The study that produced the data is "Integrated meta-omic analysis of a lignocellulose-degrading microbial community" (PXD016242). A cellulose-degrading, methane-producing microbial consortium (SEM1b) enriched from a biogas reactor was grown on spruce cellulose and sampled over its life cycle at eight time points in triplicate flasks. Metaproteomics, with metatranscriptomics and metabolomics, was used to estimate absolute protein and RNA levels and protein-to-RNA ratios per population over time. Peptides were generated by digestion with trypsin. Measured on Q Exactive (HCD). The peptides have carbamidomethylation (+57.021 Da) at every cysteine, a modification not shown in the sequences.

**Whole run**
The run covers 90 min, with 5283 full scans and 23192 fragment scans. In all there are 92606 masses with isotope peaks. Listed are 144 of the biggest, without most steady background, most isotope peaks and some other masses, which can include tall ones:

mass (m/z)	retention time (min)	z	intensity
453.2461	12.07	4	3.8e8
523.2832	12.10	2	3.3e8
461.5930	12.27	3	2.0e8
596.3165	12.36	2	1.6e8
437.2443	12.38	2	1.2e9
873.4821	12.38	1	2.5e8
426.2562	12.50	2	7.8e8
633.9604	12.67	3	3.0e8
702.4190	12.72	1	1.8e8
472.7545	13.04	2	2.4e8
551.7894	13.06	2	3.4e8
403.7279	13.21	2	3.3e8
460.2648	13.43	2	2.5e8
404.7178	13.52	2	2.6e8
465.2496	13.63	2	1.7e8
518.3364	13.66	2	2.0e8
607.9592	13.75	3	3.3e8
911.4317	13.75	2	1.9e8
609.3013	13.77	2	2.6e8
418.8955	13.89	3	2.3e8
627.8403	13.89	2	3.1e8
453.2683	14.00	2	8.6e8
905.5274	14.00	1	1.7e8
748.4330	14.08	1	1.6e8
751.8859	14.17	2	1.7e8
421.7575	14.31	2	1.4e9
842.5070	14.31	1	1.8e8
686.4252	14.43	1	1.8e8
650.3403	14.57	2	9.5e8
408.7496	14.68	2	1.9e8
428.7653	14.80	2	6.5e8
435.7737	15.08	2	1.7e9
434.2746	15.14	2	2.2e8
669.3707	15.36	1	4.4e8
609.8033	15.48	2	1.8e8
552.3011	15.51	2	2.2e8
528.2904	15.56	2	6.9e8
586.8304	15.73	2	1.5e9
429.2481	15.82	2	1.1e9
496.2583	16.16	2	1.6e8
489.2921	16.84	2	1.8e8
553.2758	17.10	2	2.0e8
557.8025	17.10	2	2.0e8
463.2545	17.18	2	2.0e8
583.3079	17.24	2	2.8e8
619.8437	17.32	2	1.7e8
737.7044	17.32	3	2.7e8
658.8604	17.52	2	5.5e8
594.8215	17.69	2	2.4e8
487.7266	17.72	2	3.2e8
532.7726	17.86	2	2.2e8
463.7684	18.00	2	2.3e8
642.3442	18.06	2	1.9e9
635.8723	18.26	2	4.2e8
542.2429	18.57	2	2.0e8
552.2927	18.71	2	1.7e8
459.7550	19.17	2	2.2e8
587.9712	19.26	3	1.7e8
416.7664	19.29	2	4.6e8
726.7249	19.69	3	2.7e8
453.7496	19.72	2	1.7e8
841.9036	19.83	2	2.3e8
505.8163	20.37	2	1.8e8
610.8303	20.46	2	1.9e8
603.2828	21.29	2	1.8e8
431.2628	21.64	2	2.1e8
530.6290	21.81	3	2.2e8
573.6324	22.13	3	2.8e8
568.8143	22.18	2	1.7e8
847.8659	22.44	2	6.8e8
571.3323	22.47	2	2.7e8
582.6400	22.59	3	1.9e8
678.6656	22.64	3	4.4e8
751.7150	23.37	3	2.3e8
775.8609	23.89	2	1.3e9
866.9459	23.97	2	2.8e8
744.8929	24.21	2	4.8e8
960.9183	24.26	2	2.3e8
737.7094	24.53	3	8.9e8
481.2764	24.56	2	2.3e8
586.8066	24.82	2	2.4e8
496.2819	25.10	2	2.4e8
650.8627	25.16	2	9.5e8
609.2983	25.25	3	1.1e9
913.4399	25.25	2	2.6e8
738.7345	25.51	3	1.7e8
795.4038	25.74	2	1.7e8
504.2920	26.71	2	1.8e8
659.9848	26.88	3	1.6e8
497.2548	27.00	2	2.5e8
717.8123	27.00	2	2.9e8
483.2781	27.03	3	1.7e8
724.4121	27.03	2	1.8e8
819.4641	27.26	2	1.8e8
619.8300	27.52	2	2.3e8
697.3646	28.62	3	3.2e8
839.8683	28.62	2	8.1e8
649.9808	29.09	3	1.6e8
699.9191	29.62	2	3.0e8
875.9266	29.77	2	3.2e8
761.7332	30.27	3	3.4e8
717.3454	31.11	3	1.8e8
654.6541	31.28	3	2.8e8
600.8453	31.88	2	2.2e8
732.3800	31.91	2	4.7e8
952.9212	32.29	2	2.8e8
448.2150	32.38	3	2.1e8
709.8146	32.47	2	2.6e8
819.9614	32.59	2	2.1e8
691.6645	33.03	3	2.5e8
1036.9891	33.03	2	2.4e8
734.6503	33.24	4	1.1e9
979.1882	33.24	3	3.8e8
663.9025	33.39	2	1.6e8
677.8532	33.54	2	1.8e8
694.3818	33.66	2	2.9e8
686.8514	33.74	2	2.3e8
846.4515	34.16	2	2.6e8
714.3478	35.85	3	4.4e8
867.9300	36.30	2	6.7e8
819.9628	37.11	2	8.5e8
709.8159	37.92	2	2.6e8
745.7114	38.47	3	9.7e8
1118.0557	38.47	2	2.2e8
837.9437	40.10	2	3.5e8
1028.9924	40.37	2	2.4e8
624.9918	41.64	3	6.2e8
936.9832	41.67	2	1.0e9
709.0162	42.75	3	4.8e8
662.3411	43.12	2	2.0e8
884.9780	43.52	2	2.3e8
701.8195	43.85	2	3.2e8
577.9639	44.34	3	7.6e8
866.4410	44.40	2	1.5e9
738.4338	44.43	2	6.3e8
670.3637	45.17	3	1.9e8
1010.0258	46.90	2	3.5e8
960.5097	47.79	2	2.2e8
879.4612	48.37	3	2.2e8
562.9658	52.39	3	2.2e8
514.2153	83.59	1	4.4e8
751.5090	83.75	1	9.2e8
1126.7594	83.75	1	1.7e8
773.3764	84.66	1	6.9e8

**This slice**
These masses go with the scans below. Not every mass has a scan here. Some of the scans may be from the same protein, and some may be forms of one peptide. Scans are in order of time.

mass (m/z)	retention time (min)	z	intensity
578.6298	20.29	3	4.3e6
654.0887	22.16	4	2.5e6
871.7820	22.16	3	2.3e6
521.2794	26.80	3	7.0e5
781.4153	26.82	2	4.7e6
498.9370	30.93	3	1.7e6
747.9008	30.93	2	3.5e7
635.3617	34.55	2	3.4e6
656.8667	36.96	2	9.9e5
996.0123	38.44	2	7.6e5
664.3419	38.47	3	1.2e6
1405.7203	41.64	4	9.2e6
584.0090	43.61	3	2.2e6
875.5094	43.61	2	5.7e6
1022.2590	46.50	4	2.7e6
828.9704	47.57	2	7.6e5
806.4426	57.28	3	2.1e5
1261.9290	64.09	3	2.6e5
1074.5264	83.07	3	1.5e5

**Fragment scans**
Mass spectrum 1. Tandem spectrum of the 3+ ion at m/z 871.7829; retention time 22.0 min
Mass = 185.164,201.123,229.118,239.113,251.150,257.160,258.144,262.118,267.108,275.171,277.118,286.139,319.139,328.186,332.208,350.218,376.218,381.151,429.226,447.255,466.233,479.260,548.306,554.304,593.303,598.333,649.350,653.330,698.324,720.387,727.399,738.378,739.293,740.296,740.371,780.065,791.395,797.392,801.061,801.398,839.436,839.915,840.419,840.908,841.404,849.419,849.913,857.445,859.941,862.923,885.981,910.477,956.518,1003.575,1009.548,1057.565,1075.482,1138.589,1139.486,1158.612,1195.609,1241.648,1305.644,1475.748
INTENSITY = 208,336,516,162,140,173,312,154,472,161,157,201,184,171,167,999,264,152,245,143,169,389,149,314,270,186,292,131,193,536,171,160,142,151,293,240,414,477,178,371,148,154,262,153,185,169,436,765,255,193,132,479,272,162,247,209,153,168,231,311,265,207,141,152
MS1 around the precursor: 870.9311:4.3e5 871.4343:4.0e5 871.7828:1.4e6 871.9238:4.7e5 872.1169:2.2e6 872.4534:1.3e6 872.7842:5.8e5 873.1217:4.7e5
Fragment ions: 185.164 [a2], 201.123 [internal TV], 229.118 [internal VE], 239.113 [internal HE-CO], 251.150 [internal IH], 257.160 [y2-H2O], 258.144 [y2-NH3], 262.118 [internal NF], 267.108 [internal HE], 275.171 [y2], 286.139 [internal VEG], 319.139 [internal NFG], 332.208 [b3-H2O], 350.218 [b3], 376.218 [y3], 381.151 [internal HEN], 429.226 [y8^2+], 447.255 [y4], 479.260 [b4], 548.306 [y5], 593.303 [b5], 649.350 [y6], 653.330 [y12^2+], 720.387 [y7], 738.378 [y14^2+], 740.371 [b6], 797.392 [b7], 801.061 [y22^3+], 801.398 [y22^3+ iso1], 839.436 [y8-H2O], 840.419 [y8-NH3], 857.445 [y8], 910.477 [b8], 956.518 [y9], 1009.548 [b9], 1057.565 [y10], 1138.589 [b10], 1158.612 [y11], 1195.609 [b11], 1241.648 [y12-CH4SO], 1305.644 [y12], 1475.748 [y14]
Candidate: VIHENFGIVEGLM[Oxidation]TTVHATTATQK
Posterior probability: 0.99

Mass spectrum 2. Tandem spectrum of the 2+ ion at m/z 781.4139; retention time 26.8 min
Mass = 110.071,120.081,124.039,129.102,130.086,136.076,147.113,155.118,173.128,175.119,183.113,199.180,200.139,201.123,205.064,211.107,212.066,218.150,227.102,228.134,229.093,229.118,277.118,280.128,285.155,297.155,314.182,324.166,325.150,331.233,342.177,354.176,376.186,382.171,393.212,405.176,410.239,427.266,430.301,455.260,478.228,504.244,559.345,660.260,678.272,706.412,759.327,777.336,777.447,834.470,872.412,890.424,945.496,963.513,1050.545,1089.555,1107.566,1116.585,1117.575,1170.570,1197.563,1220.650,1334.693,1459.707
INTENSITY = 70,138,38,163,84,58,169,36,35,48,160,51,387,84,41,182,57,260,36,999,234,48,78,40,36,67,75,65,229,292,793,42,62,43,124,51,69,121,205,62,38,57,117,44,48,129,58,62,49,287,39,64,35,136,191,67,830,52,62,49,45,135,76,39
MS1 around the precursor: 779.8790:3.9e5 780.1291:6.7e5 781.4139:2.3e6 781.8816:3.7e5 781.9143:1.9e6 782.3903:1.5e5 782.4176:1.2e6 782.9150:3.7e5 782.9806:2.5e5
Fragment ions: 120.081 [imm(F)], 129.102 [y1-H2O], 130.086 [y1-NH3], 147.113 [y1], 200.139 [a2], 201.123 [y2-NH3], 211.107 [b2-NH3], 218.150 [y2], 228.134 [b2], 229.093 [internal NN], 229.118 [internal EV], 277.118 [internal FE], 285.155 [internal NLG], 314.182 [a3], 324.166 [b3-H2O], 325.150 [b3-NH3], 331.233 [y3], 342.177 [b3], 376.186 [internal FEV], 405.176 [internal EGAF], 427.266 [a4], 430.301 [y4], 455.260 [b4], 559.345 [y5], 706.412 [y6], 777.447 [y7], 834.470 [y8], 945.496 [y9-H2O], 963.513 [y9], 1050.545 [y10], 1089.555 [y11-H2O], 1107.566 [y11], 1220.650 [y12], 1334.693 [y13]
Candidate: LNNLGSEGAFEVLAK
Posterior probability: 0.99

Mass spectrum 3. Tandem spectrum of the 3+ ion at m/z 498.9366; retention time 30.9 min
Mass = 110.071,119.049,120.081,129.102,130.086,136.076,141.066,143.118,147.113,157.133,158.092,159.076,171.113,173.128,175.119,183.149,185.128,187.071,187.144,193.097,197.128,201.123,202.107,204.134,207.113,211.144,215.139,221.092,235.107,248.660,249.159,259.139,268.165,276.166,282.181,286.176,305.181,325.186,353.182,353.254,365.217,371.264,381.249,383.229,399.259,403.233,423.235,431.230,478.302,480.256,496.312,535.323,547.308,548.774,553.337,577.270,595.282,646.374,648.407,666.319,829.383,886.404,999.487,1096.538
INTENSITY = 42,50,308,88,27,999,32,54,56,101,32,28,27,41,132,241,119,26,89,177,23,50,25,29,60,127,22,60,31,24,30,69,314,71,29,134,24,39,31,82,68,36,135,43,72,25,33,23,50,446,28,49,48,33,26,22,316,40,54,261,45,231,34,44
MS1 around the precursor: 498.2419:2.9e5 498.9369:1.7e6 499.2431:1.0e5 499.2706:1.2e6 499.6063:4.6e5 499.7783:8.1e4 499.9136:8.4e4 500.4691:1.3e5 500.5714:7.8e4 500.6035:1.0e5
Fragment ions: 120.081 [imm(F)], 136.076 [imm(Y)], 143.118 [internal IG-CO], 157.133 [a2], 158.092 [y1-NH3], 159.076 [internal AD-CO], 171.113 [internal IG], 175.119 [y1], 183.149 [internal IP-CO], 185.128 [b2], 187.071 [internal AD], 187.144 [internal TI-CO], 193.097 [internal GY-CO], 197.128 [internal TI-H2O], 207.113 [internal YA-CO], 211.144 [internal IP], 215.139 [internal TI], 221.092 [internal GY], 235.107 [internal YA], 259.139 [y2-NH3], 268.165 [b3-H2O], 276.166 [y2], 286.176 [b3], 371.264 [a4], 381.249 [b4-H2O], 383.229 [internal ATIP], 399.259 [b4], 423.235 [y3], 431.230 [internal PIGY], 478.302 [b5-H2O], 480.256 [y4], 496.312 [b5], 548.774 [y10^2+], 577.270 [y5-H2O], 595.282 [y5], 648.407 [b7-H2O], 666.319 [y6], 829.383 [y7], 886.404 [y8], 999.487 [y9], 1096.538 [y10]
Candidate: IATIPIGYADGFTR
Posterior probability: 0.99

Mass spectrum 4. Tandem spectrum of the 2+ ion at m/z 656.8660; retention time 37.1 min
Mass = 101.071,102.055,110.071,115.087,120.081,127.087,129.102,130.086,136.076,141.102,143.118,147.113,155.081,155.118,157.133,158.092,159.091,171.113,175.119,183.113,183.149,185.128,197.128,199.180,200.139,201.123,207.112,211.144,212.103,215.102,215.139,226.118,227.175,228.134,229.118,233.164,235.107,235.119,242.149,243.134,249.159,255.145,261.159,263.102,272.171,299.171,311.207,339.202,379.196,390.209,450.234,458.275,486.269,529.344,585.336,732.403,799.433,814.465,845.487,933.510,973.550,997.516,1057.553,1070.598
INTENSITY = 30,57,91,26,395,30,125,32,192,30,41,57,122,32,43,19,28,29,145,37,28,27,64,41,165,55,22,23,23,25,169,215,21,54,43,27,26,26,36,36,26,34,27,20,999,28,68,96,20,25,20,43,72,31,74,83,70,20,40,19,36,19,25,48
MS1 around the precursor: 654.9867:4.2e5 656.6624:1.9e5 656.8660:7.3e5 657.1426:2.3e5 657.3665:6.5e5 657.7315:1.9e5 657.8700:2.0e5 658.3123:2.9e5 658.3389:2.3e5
Fragment ions: 102.055 [a1], 120.081 [imm(F)], 127.087 [internal PG-CO], 155.081 [internal PG], 157.133 [internal AL-CO], 158.092 [y1-NH3], 175.119 [y1], 183.149 [internal LP-CO], 185.128 [internal AL], 211.144 [internal LP], 215.102 [internal VD], 215.139 [a2], 226.118 [internal PGA], 233.164 [internal LF-CO], 242.149 [internal GAL], 243.134 [b2], 255.145 [y2-NH3], 261.159 [internal LF], 272.171 [y2], 339.202 [internal LPGA], 379.196 [b4-H2O], 450.234 [b5-H2O], 486.269 [y4], 585.336 [y5], 732.403 [y6], 845.487 [y7], 973.550 [y9], 1070.598 [y10]
Candidate: ELPGALFVVDPR
Posterior probability: 0.99

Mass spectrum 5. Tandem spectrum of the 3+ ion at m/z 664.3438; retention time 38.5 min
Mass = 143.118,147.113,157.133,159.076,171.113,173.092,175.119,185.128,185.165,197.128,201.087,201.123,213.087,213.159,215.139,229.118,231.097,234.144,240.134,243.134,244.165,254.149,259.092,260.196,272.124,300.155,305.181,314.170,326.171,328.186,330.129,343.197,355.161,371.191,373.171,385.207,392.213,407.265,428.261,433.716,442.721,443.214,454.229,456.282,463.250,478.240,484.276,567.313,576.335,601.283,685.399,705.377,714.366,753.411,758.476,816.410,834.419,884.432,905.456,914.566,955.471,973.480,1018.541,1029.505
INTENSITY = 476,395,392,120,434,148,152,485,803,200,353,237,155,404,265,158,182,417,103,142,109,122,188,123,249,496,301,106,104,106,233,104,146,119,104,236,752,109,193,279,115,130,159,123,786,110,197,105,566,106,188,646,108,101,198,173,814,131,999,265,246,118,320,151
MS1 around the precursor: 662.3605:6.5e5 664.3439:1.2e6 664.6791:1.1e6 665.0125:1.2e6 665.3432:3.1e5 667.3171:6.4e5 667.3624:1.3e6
Fragment ions: 147.113 [y1], 157.133 [internal AL-CO], 159.076 [internal SA], 173.092 [internal AE-CO], 185.128 [internal AL], 185.165 [a2], 201.087 [internal AE], 201.123 [internal VT], 213.087 [internal TE-H2O], 213.159 [b2], 215.139 [internal EI-CO], 231.097 [internal TE], 234.144 [y2], 243.134 [internal EI], 259.092 [internal EE], 272.124 [internal VDG], 305.181 [y3], 314.170 [internal LAE], 328.186 [b3], 330.129 [internal AEE], 343.197 [internal SALA], 371.191 [internal VDGV], 373.171 [internal DGVT], 385.207 [b4], 392.213 [y4], 443.214 [internal LAEE], 456.282 [a5], 463.250 [y5], 484.276 [b5], 567.313 [b6-H2O], 576.335 [y6], 705.377 [y7], 714.366 [b7], 816.410 [y8-H2O], 834.419 [y8], 884.432 [b9-H2O], 905.456 [y9], 955.471 [b10-H2O], 973.480 [b10], 1018.541 [y10]
Candidate: IVDGVTETSALAEEIASASK
Posterior probability: 0.99

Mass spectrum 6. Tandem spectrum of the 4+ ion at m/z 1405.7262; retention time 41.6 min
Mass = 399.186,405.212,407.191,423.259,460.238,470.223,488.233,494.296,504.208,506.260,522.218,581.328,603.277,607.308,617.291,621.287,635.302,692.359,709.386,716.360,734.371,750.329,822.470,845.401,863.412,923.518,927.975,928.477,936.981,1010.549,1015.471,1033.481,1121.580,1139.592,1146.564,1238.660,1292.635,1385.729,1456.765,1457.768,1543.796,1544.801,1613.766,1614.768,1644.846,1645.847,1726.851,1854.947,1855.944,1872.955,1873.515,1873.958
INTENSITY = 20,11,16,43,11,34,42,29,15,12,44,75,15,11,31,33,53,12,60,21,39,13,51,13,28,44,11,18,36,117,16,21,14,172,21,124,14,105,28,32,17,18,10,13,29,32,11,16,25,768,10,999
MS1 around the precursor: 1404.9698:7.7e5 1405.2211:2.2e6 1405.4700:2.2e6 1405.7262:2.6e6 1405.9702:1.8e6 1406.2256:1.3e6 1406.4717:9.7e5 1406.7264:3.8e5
Fragment ions: no assignments
Candidate: not identified

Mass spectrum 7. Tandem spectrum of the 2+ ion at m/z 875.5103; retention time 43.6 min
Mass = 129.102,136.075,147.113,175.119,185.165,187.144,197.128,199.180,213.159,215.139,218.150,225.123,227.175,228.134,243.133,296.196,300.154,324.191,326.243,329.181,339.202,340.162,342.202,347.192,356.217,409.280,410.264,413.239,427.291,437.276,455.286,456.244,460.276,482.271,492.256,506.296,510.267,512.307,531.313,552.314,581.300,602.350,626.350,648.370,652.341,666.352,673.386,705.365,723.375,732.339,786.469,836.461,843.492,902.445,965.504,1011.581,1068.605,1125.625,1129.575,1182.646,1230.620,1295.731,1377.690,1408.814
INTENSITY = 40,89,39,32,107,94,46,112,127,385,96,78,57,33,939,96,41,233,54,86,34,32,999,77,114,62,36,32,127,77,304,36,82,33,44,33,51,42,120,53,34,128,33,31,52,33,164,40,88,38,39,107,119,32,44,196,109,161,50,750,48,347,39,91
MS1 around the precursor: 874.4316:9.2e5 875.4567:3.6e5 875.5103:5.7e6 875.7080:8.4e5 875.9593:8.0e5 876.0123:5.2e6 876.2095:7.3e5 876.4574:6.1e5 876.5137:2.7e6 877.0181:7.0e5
Fragment ions: 129.102 [y1-H2O], 147.113 [y1], 185.165 [internal LV-CO], 199.180 [internal II-CO], 213.159 [internal LV], 215.139 [a2], 218.150 [y2], 225.123 [b2-H2O], 227.175 [internal II], 228.134 [internal IGG], 243.133 [b2], 324.191 [b3-H2O], 326.243 [internal LVI], 329.181 [y3-H2O], 339.202 [internal PAGL], 342.202 [b3], 347.192 [y3], 427.291 [a4], 437.276 [b4-H2O], 455.286 [b4], 460.276 [y4], 506.296 [y11^2+], 531.313 [y5], 602.350 [y6], 648.370 [y15^2+], 673.386 [y7], 786.469 [y8], 843.492 [y9], 1011.581 [y11], 1068.605 [y12], 1125.625 [y13], 1182.646 [y14], 1295.731 [y15], 1408.814 [y16]
Candidate: ELVIIGGGPAGLAAAIEAK
Posterior probability: 0.99
Further peaks fit a co-eluting peptide: TLVSAGADKNSLIQVAYGYGLFTGGLGIHYGAER [z=4] - 175.119 [y1], 732.339 [y6], 902.445 [y8], 1129.575 [y11], 1230.620 [y12], 1377.690 [y13]

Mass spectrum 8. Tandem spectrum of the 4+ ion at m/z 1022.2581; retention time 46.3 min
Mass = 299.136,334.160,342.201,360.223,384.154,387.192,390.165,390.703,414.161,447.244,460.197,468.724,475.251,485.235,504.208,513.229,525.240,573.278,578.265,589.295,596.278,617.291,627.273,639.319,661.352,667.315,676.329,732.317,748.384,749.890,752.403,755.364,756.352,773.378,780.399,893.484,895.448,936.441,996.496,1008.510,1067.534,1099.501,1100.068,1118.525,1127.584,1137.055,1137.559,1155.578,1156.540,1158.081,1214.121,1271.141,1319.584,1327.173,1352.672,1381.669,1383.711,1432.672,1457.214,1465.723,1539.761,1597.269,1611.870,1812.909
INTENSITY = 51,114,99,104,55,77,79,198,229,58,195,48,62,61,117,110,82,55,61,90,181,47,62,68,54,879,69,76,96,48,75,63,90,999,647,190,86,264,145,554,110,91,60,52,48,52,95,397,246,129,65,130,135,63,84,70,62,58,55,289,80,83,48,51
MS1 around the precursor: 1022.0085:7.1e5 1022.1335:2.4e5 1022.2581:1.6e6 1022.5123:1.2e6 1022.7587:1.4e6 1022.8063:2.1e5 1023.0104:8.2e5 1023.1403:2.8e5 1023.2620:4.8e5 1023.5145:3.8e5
Fragment ions: 299.136 [internal PSN], 334.160 [b7^2+], 342.201 [internal IID], 390.165 [internal PEY], 390.703 [b8^2+], 447.244 [b9^2+], 504.208 [internal PEYN], 525.240 [b5], 578.265 [b6-H2O], 596.278 [b6], 617.291 [internal PEYNL], 639.319 [a7], 667.315 [b7], 752.403 [a8], 780.399 [b8], 893.484 [b9], 1008.510 [b10], 1597.269 [y27^2+]
Candidate: HVSNSAAIIDLPEYNLNMVRAGIMLYGFYPSNEVCK
Posterior probability: 0.60

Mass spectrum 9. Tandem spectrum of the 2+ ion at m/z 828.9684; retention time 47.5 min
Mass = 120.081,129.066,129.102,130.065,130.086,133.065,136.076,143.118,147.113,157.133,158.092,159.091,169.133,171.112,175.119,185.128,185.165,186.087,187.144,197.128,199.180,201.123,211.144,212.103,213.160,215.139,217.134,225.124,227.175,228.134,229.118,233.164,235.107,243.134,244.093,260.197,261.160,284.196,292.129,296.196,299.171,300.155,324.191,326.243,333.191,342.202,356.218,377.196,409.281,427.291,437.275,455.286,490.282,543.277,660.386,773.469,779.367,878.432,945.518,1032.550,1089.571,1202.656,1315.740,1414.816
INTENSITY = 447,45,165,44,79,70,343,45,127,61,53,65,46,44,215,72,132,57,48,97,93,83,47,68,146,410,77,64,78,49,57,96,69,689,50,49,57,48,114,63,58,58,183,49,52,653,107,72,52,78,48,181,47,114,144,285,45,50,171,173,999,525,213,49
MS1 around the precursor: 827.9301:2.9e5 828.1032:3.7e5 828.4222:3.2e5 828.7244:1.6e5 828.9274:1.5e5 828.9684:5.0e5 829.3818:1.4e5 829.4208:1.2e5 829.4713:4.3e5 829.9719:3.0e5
Fragment ions: 143.118 [internal LG-CO], 158.092 [y1-NH3], 171.112 [internal LG], 175.119 [y1], 185.165 [internal IV-CO], 199.180 [internal IL-CO], 201.123 [internal DI-CO], 213.160 [internal IV], 215.139 [a2], 225.124 [b2-H2O], 227.175 [internal IL], 229.118 [internal DI], 243.134 [b2], 284.196 [internal ILG], 324.191 [b3-H2O], 326.243 [internal IVI], 342.202 [b3], 377.196 [y3], 427.291 [a4], 437.275 [b4-H2O], 455.286 [b4], 490.282 [y4], 660.386 [y6], 773.469 [y7], 945.518 [y9], 1032.550 [y10], 1089.571 [y11], 1202.656 [y12], 1315.740 [y13], 1414.816 [y14]
Candidate: EIVILGSGDIGLIMAR
Posterior probability: 0.99

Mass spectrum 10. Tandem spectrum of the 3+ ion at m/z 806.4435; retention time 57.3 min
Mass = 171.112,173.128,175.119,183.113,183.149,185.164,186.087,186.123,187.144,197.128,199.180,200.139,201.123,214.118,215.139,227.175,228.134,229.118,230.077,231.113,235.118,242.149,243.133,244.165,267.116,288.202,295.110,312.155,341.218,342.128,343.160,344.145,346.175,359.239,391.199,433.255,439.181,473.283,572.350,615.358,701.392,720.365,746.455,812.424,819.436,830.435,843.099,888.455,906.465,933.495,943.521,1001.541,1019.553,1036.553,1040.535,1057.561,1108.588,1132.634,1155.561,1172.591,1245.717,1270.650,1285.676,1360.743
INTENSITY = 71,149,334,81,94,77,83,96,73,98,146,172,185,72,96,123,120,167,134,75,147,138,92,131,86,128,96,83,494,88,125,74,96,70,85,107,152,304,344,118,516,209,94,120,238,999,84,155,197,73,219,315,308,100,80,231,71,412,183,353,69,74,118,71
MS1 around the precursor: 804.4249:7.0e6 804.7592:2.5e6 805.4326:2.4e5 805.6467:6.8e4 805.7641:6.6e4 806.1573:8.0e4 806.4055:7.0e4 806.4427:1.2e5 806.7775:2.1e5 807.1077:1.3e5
Fragment ions: 173.128 [internal SI-CO], 175.119 [y1], 183.113 [internal SI-H2O], 186.087 [internal NA], 186.123 [internal VN-CO], 199.180 [internal IL-CO], 200.139 [internal NL-CO], 201.123 [internal SI], 214.118 [internal VN], 215.139 [internal LE-CO], 227.175 [internal IL], 228.134 [internal NL], 229.118 [internal LD], 230.077 [internal DN], 235.118 [internal PH], 243.133 [internal LE], 244.165 [a3], 288.202 [y2], 343.160 [internal IDN], 359.239 [y3], 433.255 [internal PHVV], 473.283 [y4], 572.350 [y5], 701.392 [y6], 720.365 [b7], 812.424 [y7-H2O], 819.436 [b8], 830.435 [y7], 888.455 [b9-H2O], 906.465 [b9], 943.521 [y8], 1001.541 [b10-H2O], 1019.553 [b10], 1040.535 [y9-NH3], 1057.561 [y9], 1132.634 [b11], 1155.561 [y10-NH3], 1172.591 [y10], 1245.717 [b12], 1285.676 [y11], 1360.743 [b13]
Candidate: SALDPHVVSILIDNLEEVNAIR
Posterior probability: 0.95

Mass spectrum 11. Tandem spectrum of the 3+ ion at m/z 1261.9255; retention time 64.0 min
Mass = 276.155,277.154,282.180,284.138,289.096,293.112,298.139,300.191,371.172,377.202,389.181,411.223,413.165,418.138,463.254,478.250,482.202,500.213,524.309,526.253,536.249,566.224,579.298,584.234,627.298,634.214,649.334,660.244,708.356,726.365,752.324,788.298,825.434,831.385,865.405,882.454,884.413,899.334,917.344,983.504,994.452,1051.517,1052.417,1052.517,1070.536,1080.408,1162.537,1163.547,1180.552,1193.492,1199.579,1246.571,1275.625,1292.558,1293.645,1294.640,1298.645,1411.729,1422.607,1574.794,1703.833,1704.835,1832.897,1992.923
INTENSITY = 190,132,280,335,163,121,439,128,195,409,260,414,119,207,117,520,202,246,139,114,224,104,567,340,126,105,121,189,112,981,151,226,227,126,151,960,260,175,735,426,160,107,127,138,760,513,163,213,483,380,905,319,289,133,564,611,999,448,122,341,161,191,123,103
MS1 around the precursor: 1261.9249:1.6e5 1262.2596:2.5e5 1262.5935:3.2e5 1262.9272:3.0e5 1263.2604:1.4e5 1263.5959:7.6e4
Fragment ions: 276.155 [y2], 277.154 [internal YI], 282.180 [b3-H2O], 284.138 [internal PW], 289.096 [internal CGA], 293.112 [internal EY], 298.139 [internal PAE], 300.191 [b3], 371.172 [internal PWS], 377.202 [y3], 411.223 [internal PAEI], 413.165 [internal DPAE], 418.138 [internal ECGA], 463.254 [b4], 478.250 [y4], 500.213 [internal PWSE], 579.298 [y5], 649.334 [b6-H2O], 660.244 [internal PWSEC], 708.356 [y6-H2O], 726.365 [y6], 825.434 [y7], 865.405 [b8-H2O], 882.454 [y8], 983.504 [y9], 1051.517 [b10], 1052.517 [y10-H2O], 1070.536 [y10], 1162.537 [b11-H2O], 1163.547 [b11-H2O iso1], 1180.552 [b11], 1199.579 [y11], 1275.625 [b12-H2O], 1293.645 [b12], 1294.640 [b12 iso1], 1298.645 [y12], 1411.729 [y13], 1574.794 [y14], 1703.833 [y15], 1704.835 [y15 iso1]
Candidate: ISVYGFTDPAEIPWSECGAEYIVESTGVFTTTEK
Posterior probability: 0.99

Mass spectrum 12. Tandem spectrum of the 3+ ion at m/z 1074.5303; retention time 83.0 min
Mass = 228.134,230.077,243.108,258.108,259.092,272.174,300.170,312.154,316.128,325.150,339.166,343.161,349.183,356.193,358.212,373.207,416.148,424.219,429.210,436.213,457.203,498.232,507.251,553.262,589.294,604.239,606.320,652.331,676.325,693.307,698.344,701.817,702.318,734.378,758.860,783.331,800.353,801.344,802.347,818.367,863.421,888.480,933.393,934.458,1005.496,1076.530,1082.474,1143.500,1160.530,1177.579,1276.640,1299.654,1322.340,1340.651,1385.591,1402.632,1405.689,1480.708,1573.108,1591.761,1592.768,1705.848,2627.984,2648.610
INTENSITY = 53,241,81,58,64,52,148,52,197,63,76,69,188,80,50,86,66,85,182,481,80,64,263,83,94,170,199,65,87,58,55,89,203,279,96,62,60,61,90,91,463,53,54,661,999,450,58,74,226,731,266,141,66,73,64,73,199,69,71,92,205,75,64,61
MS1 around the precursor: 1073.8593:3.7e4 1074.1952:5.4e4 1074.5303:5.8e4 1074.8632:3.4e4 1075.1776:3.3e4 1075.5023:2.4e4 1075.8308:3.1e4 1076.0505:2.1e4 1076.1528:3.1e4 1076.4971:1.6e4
Fragment ions: 228.134 [internal NL], 230.077 [b2], 243.108 [internal NQ], 258.108 [internal EQ], 272.174 [internal LW-CO], 300.170 [internal LW], 316.128 [internal WE], 325.150 [b3-H2O], 343.161 [b3], 349.183 [y3], 356.193 [internal INQ], 429.210 [a4], 436.213 [y4], 457.203 [b4], 507.251 [y5], 589.294 [y12^2+], 604.239 [b5], 606.320 [y6], 734.378 [y7], 800.353 [b7-H2O], 801.344 [b7-NH3], 802.347 [b7-NH3 iso1], 818.367 [b7], 863.421 [y8], 933.393 [b8], 934.458 [y9], 1005.496 [y10], 1076.530 [y11], 1143.500 [b10-NH3], 1160.530 [b10], 1177.579 [y12], 1276.640 [y13], 1299.654 [y24-H2O^2+], 1385.591 [b12-NH3], 1402.632 [b12], 1405.689 [y14], 1591.761 [y15], 1592.768 [y15 iso1]
Candidate: DNLNM[Oxidation]TIDNINQILWEVTAAAEQVASSSR picked at isotope +2
Posterior probability: 0.99

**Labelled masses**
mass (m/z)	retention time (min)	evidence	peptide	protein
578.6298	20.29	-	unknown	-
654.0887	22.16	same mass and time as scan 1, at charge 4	VIHENFGIVEGLM[Oxidation]TTVHATTATQK	Glyceraldehyde-3-phosphate dehydrogenase (A3DBP9)
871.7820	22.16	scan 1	VIHENFGIVEGLM[Oxidation]TTVHATTATQK	Glyceraldehyde-3-phosphate dehydrogenase (A3DBP9)
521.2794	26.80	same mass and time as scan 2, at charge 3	LNNLGSEGAFEVLAK	Aminotransferase (B5Y9Q5)
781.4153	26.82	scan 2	LNNLGSEGAFEVLAK	Aminotransferase (B5Y9Q5)
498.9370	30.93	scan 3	IATIPIGYADGFTR	Alanine racemase (A0A1H2V3N4)
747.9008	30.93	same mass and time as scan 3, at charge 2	IATIPIGYADGFTR	Alanine racemase (A0A1H2V3N4)
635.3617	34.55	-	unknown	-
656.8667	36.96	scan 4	ELPGALFVVDPR	rpsB
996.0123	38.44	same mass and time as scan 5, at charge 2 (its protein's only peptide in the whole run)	IVDGVTETSALAEEIASASK	Methyl-accepting chemotaxis sensory transducer with Cache sensor (A3DJU7) (rests on one peptide)
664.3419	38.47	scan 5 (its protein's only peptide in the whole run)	IVDGVTETSALAEEIASASK	Methyl-accepting chemotaxis sensory transducer with Cache sensor (A3DJU7) (rests on one peptide)
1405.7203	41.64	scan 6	unknown	-
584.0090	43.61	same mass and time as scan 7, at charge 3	ELVIIGGGPAGLAAAIEAK	FAD-dependent pyridine nucleotide-disulfide oxidoreductase (F4LVR4)
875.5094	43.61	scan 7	ELVIIGGGPAGLAAAIEAK	FAD-dependent pyridine nucleotide-disulfide oxidoreductase (F4LVR4)
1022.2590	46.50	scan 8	HVSNSAAIIDLPEYNLNMVRAGIMLYGFYPSNEVCK (uncertain)	Alanine racemase (A0A1H2V3N4), if the peptide is right
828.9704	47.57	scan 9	EIVILGSGDIGLIMAR	FAD-dependent pyridine nucleotide-disulfide oxidoreductase (F4LVR4)
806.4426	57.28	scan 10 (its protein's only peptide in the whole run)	SALDPHVVSILIDNLEEVNAIR	Metal dependent phosphohydrolase (B5Y5X2) (rests on one peptide)
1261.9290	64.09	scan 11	ISVYGFTDPAEIPWSECGAEYIVESTGVFTTTEK	Glyceraldehyde-3-phosphate dehydrogenase (A3DBP9)
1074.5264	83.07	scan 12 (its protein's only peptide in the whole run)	DNLNM[Oxidation]TIDNINQILWEVTAAAEQVASSSR picked at isotope +2	Methyl-accepting chemotaxis sensory transducer with Cache sensor (A3DJU7) (rests on one peptide)

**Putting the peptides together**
- Scans 1 and 11: 2 peptides of Glyceraldehyde-3-phosphate dehydrogenase (Cthe_0137, A3DBP9, Acetivibrio thermocellus). These scans cover residues 73-106 and 162-185 of its 336 residues.
- Scans 5 and 12: 2 peptides of Methyl-accepting chemotaxis sensory transducer with Cache sensor (Cthe_3030, A3DJU7, Acetivibrio thermocellus). These scans cover residues 506-534 and 697-716 of its 832 residues.
- Scans 7 and 9: 2 peptides of FAD-dependent pyridine nucleotide-disulfide oxidoreductase (TEPIRE1_0626, F4LVR4, Tepidanaerobacter acetatoxydans). These scans cover residues 5-23 and 156-171 of its 425 residues.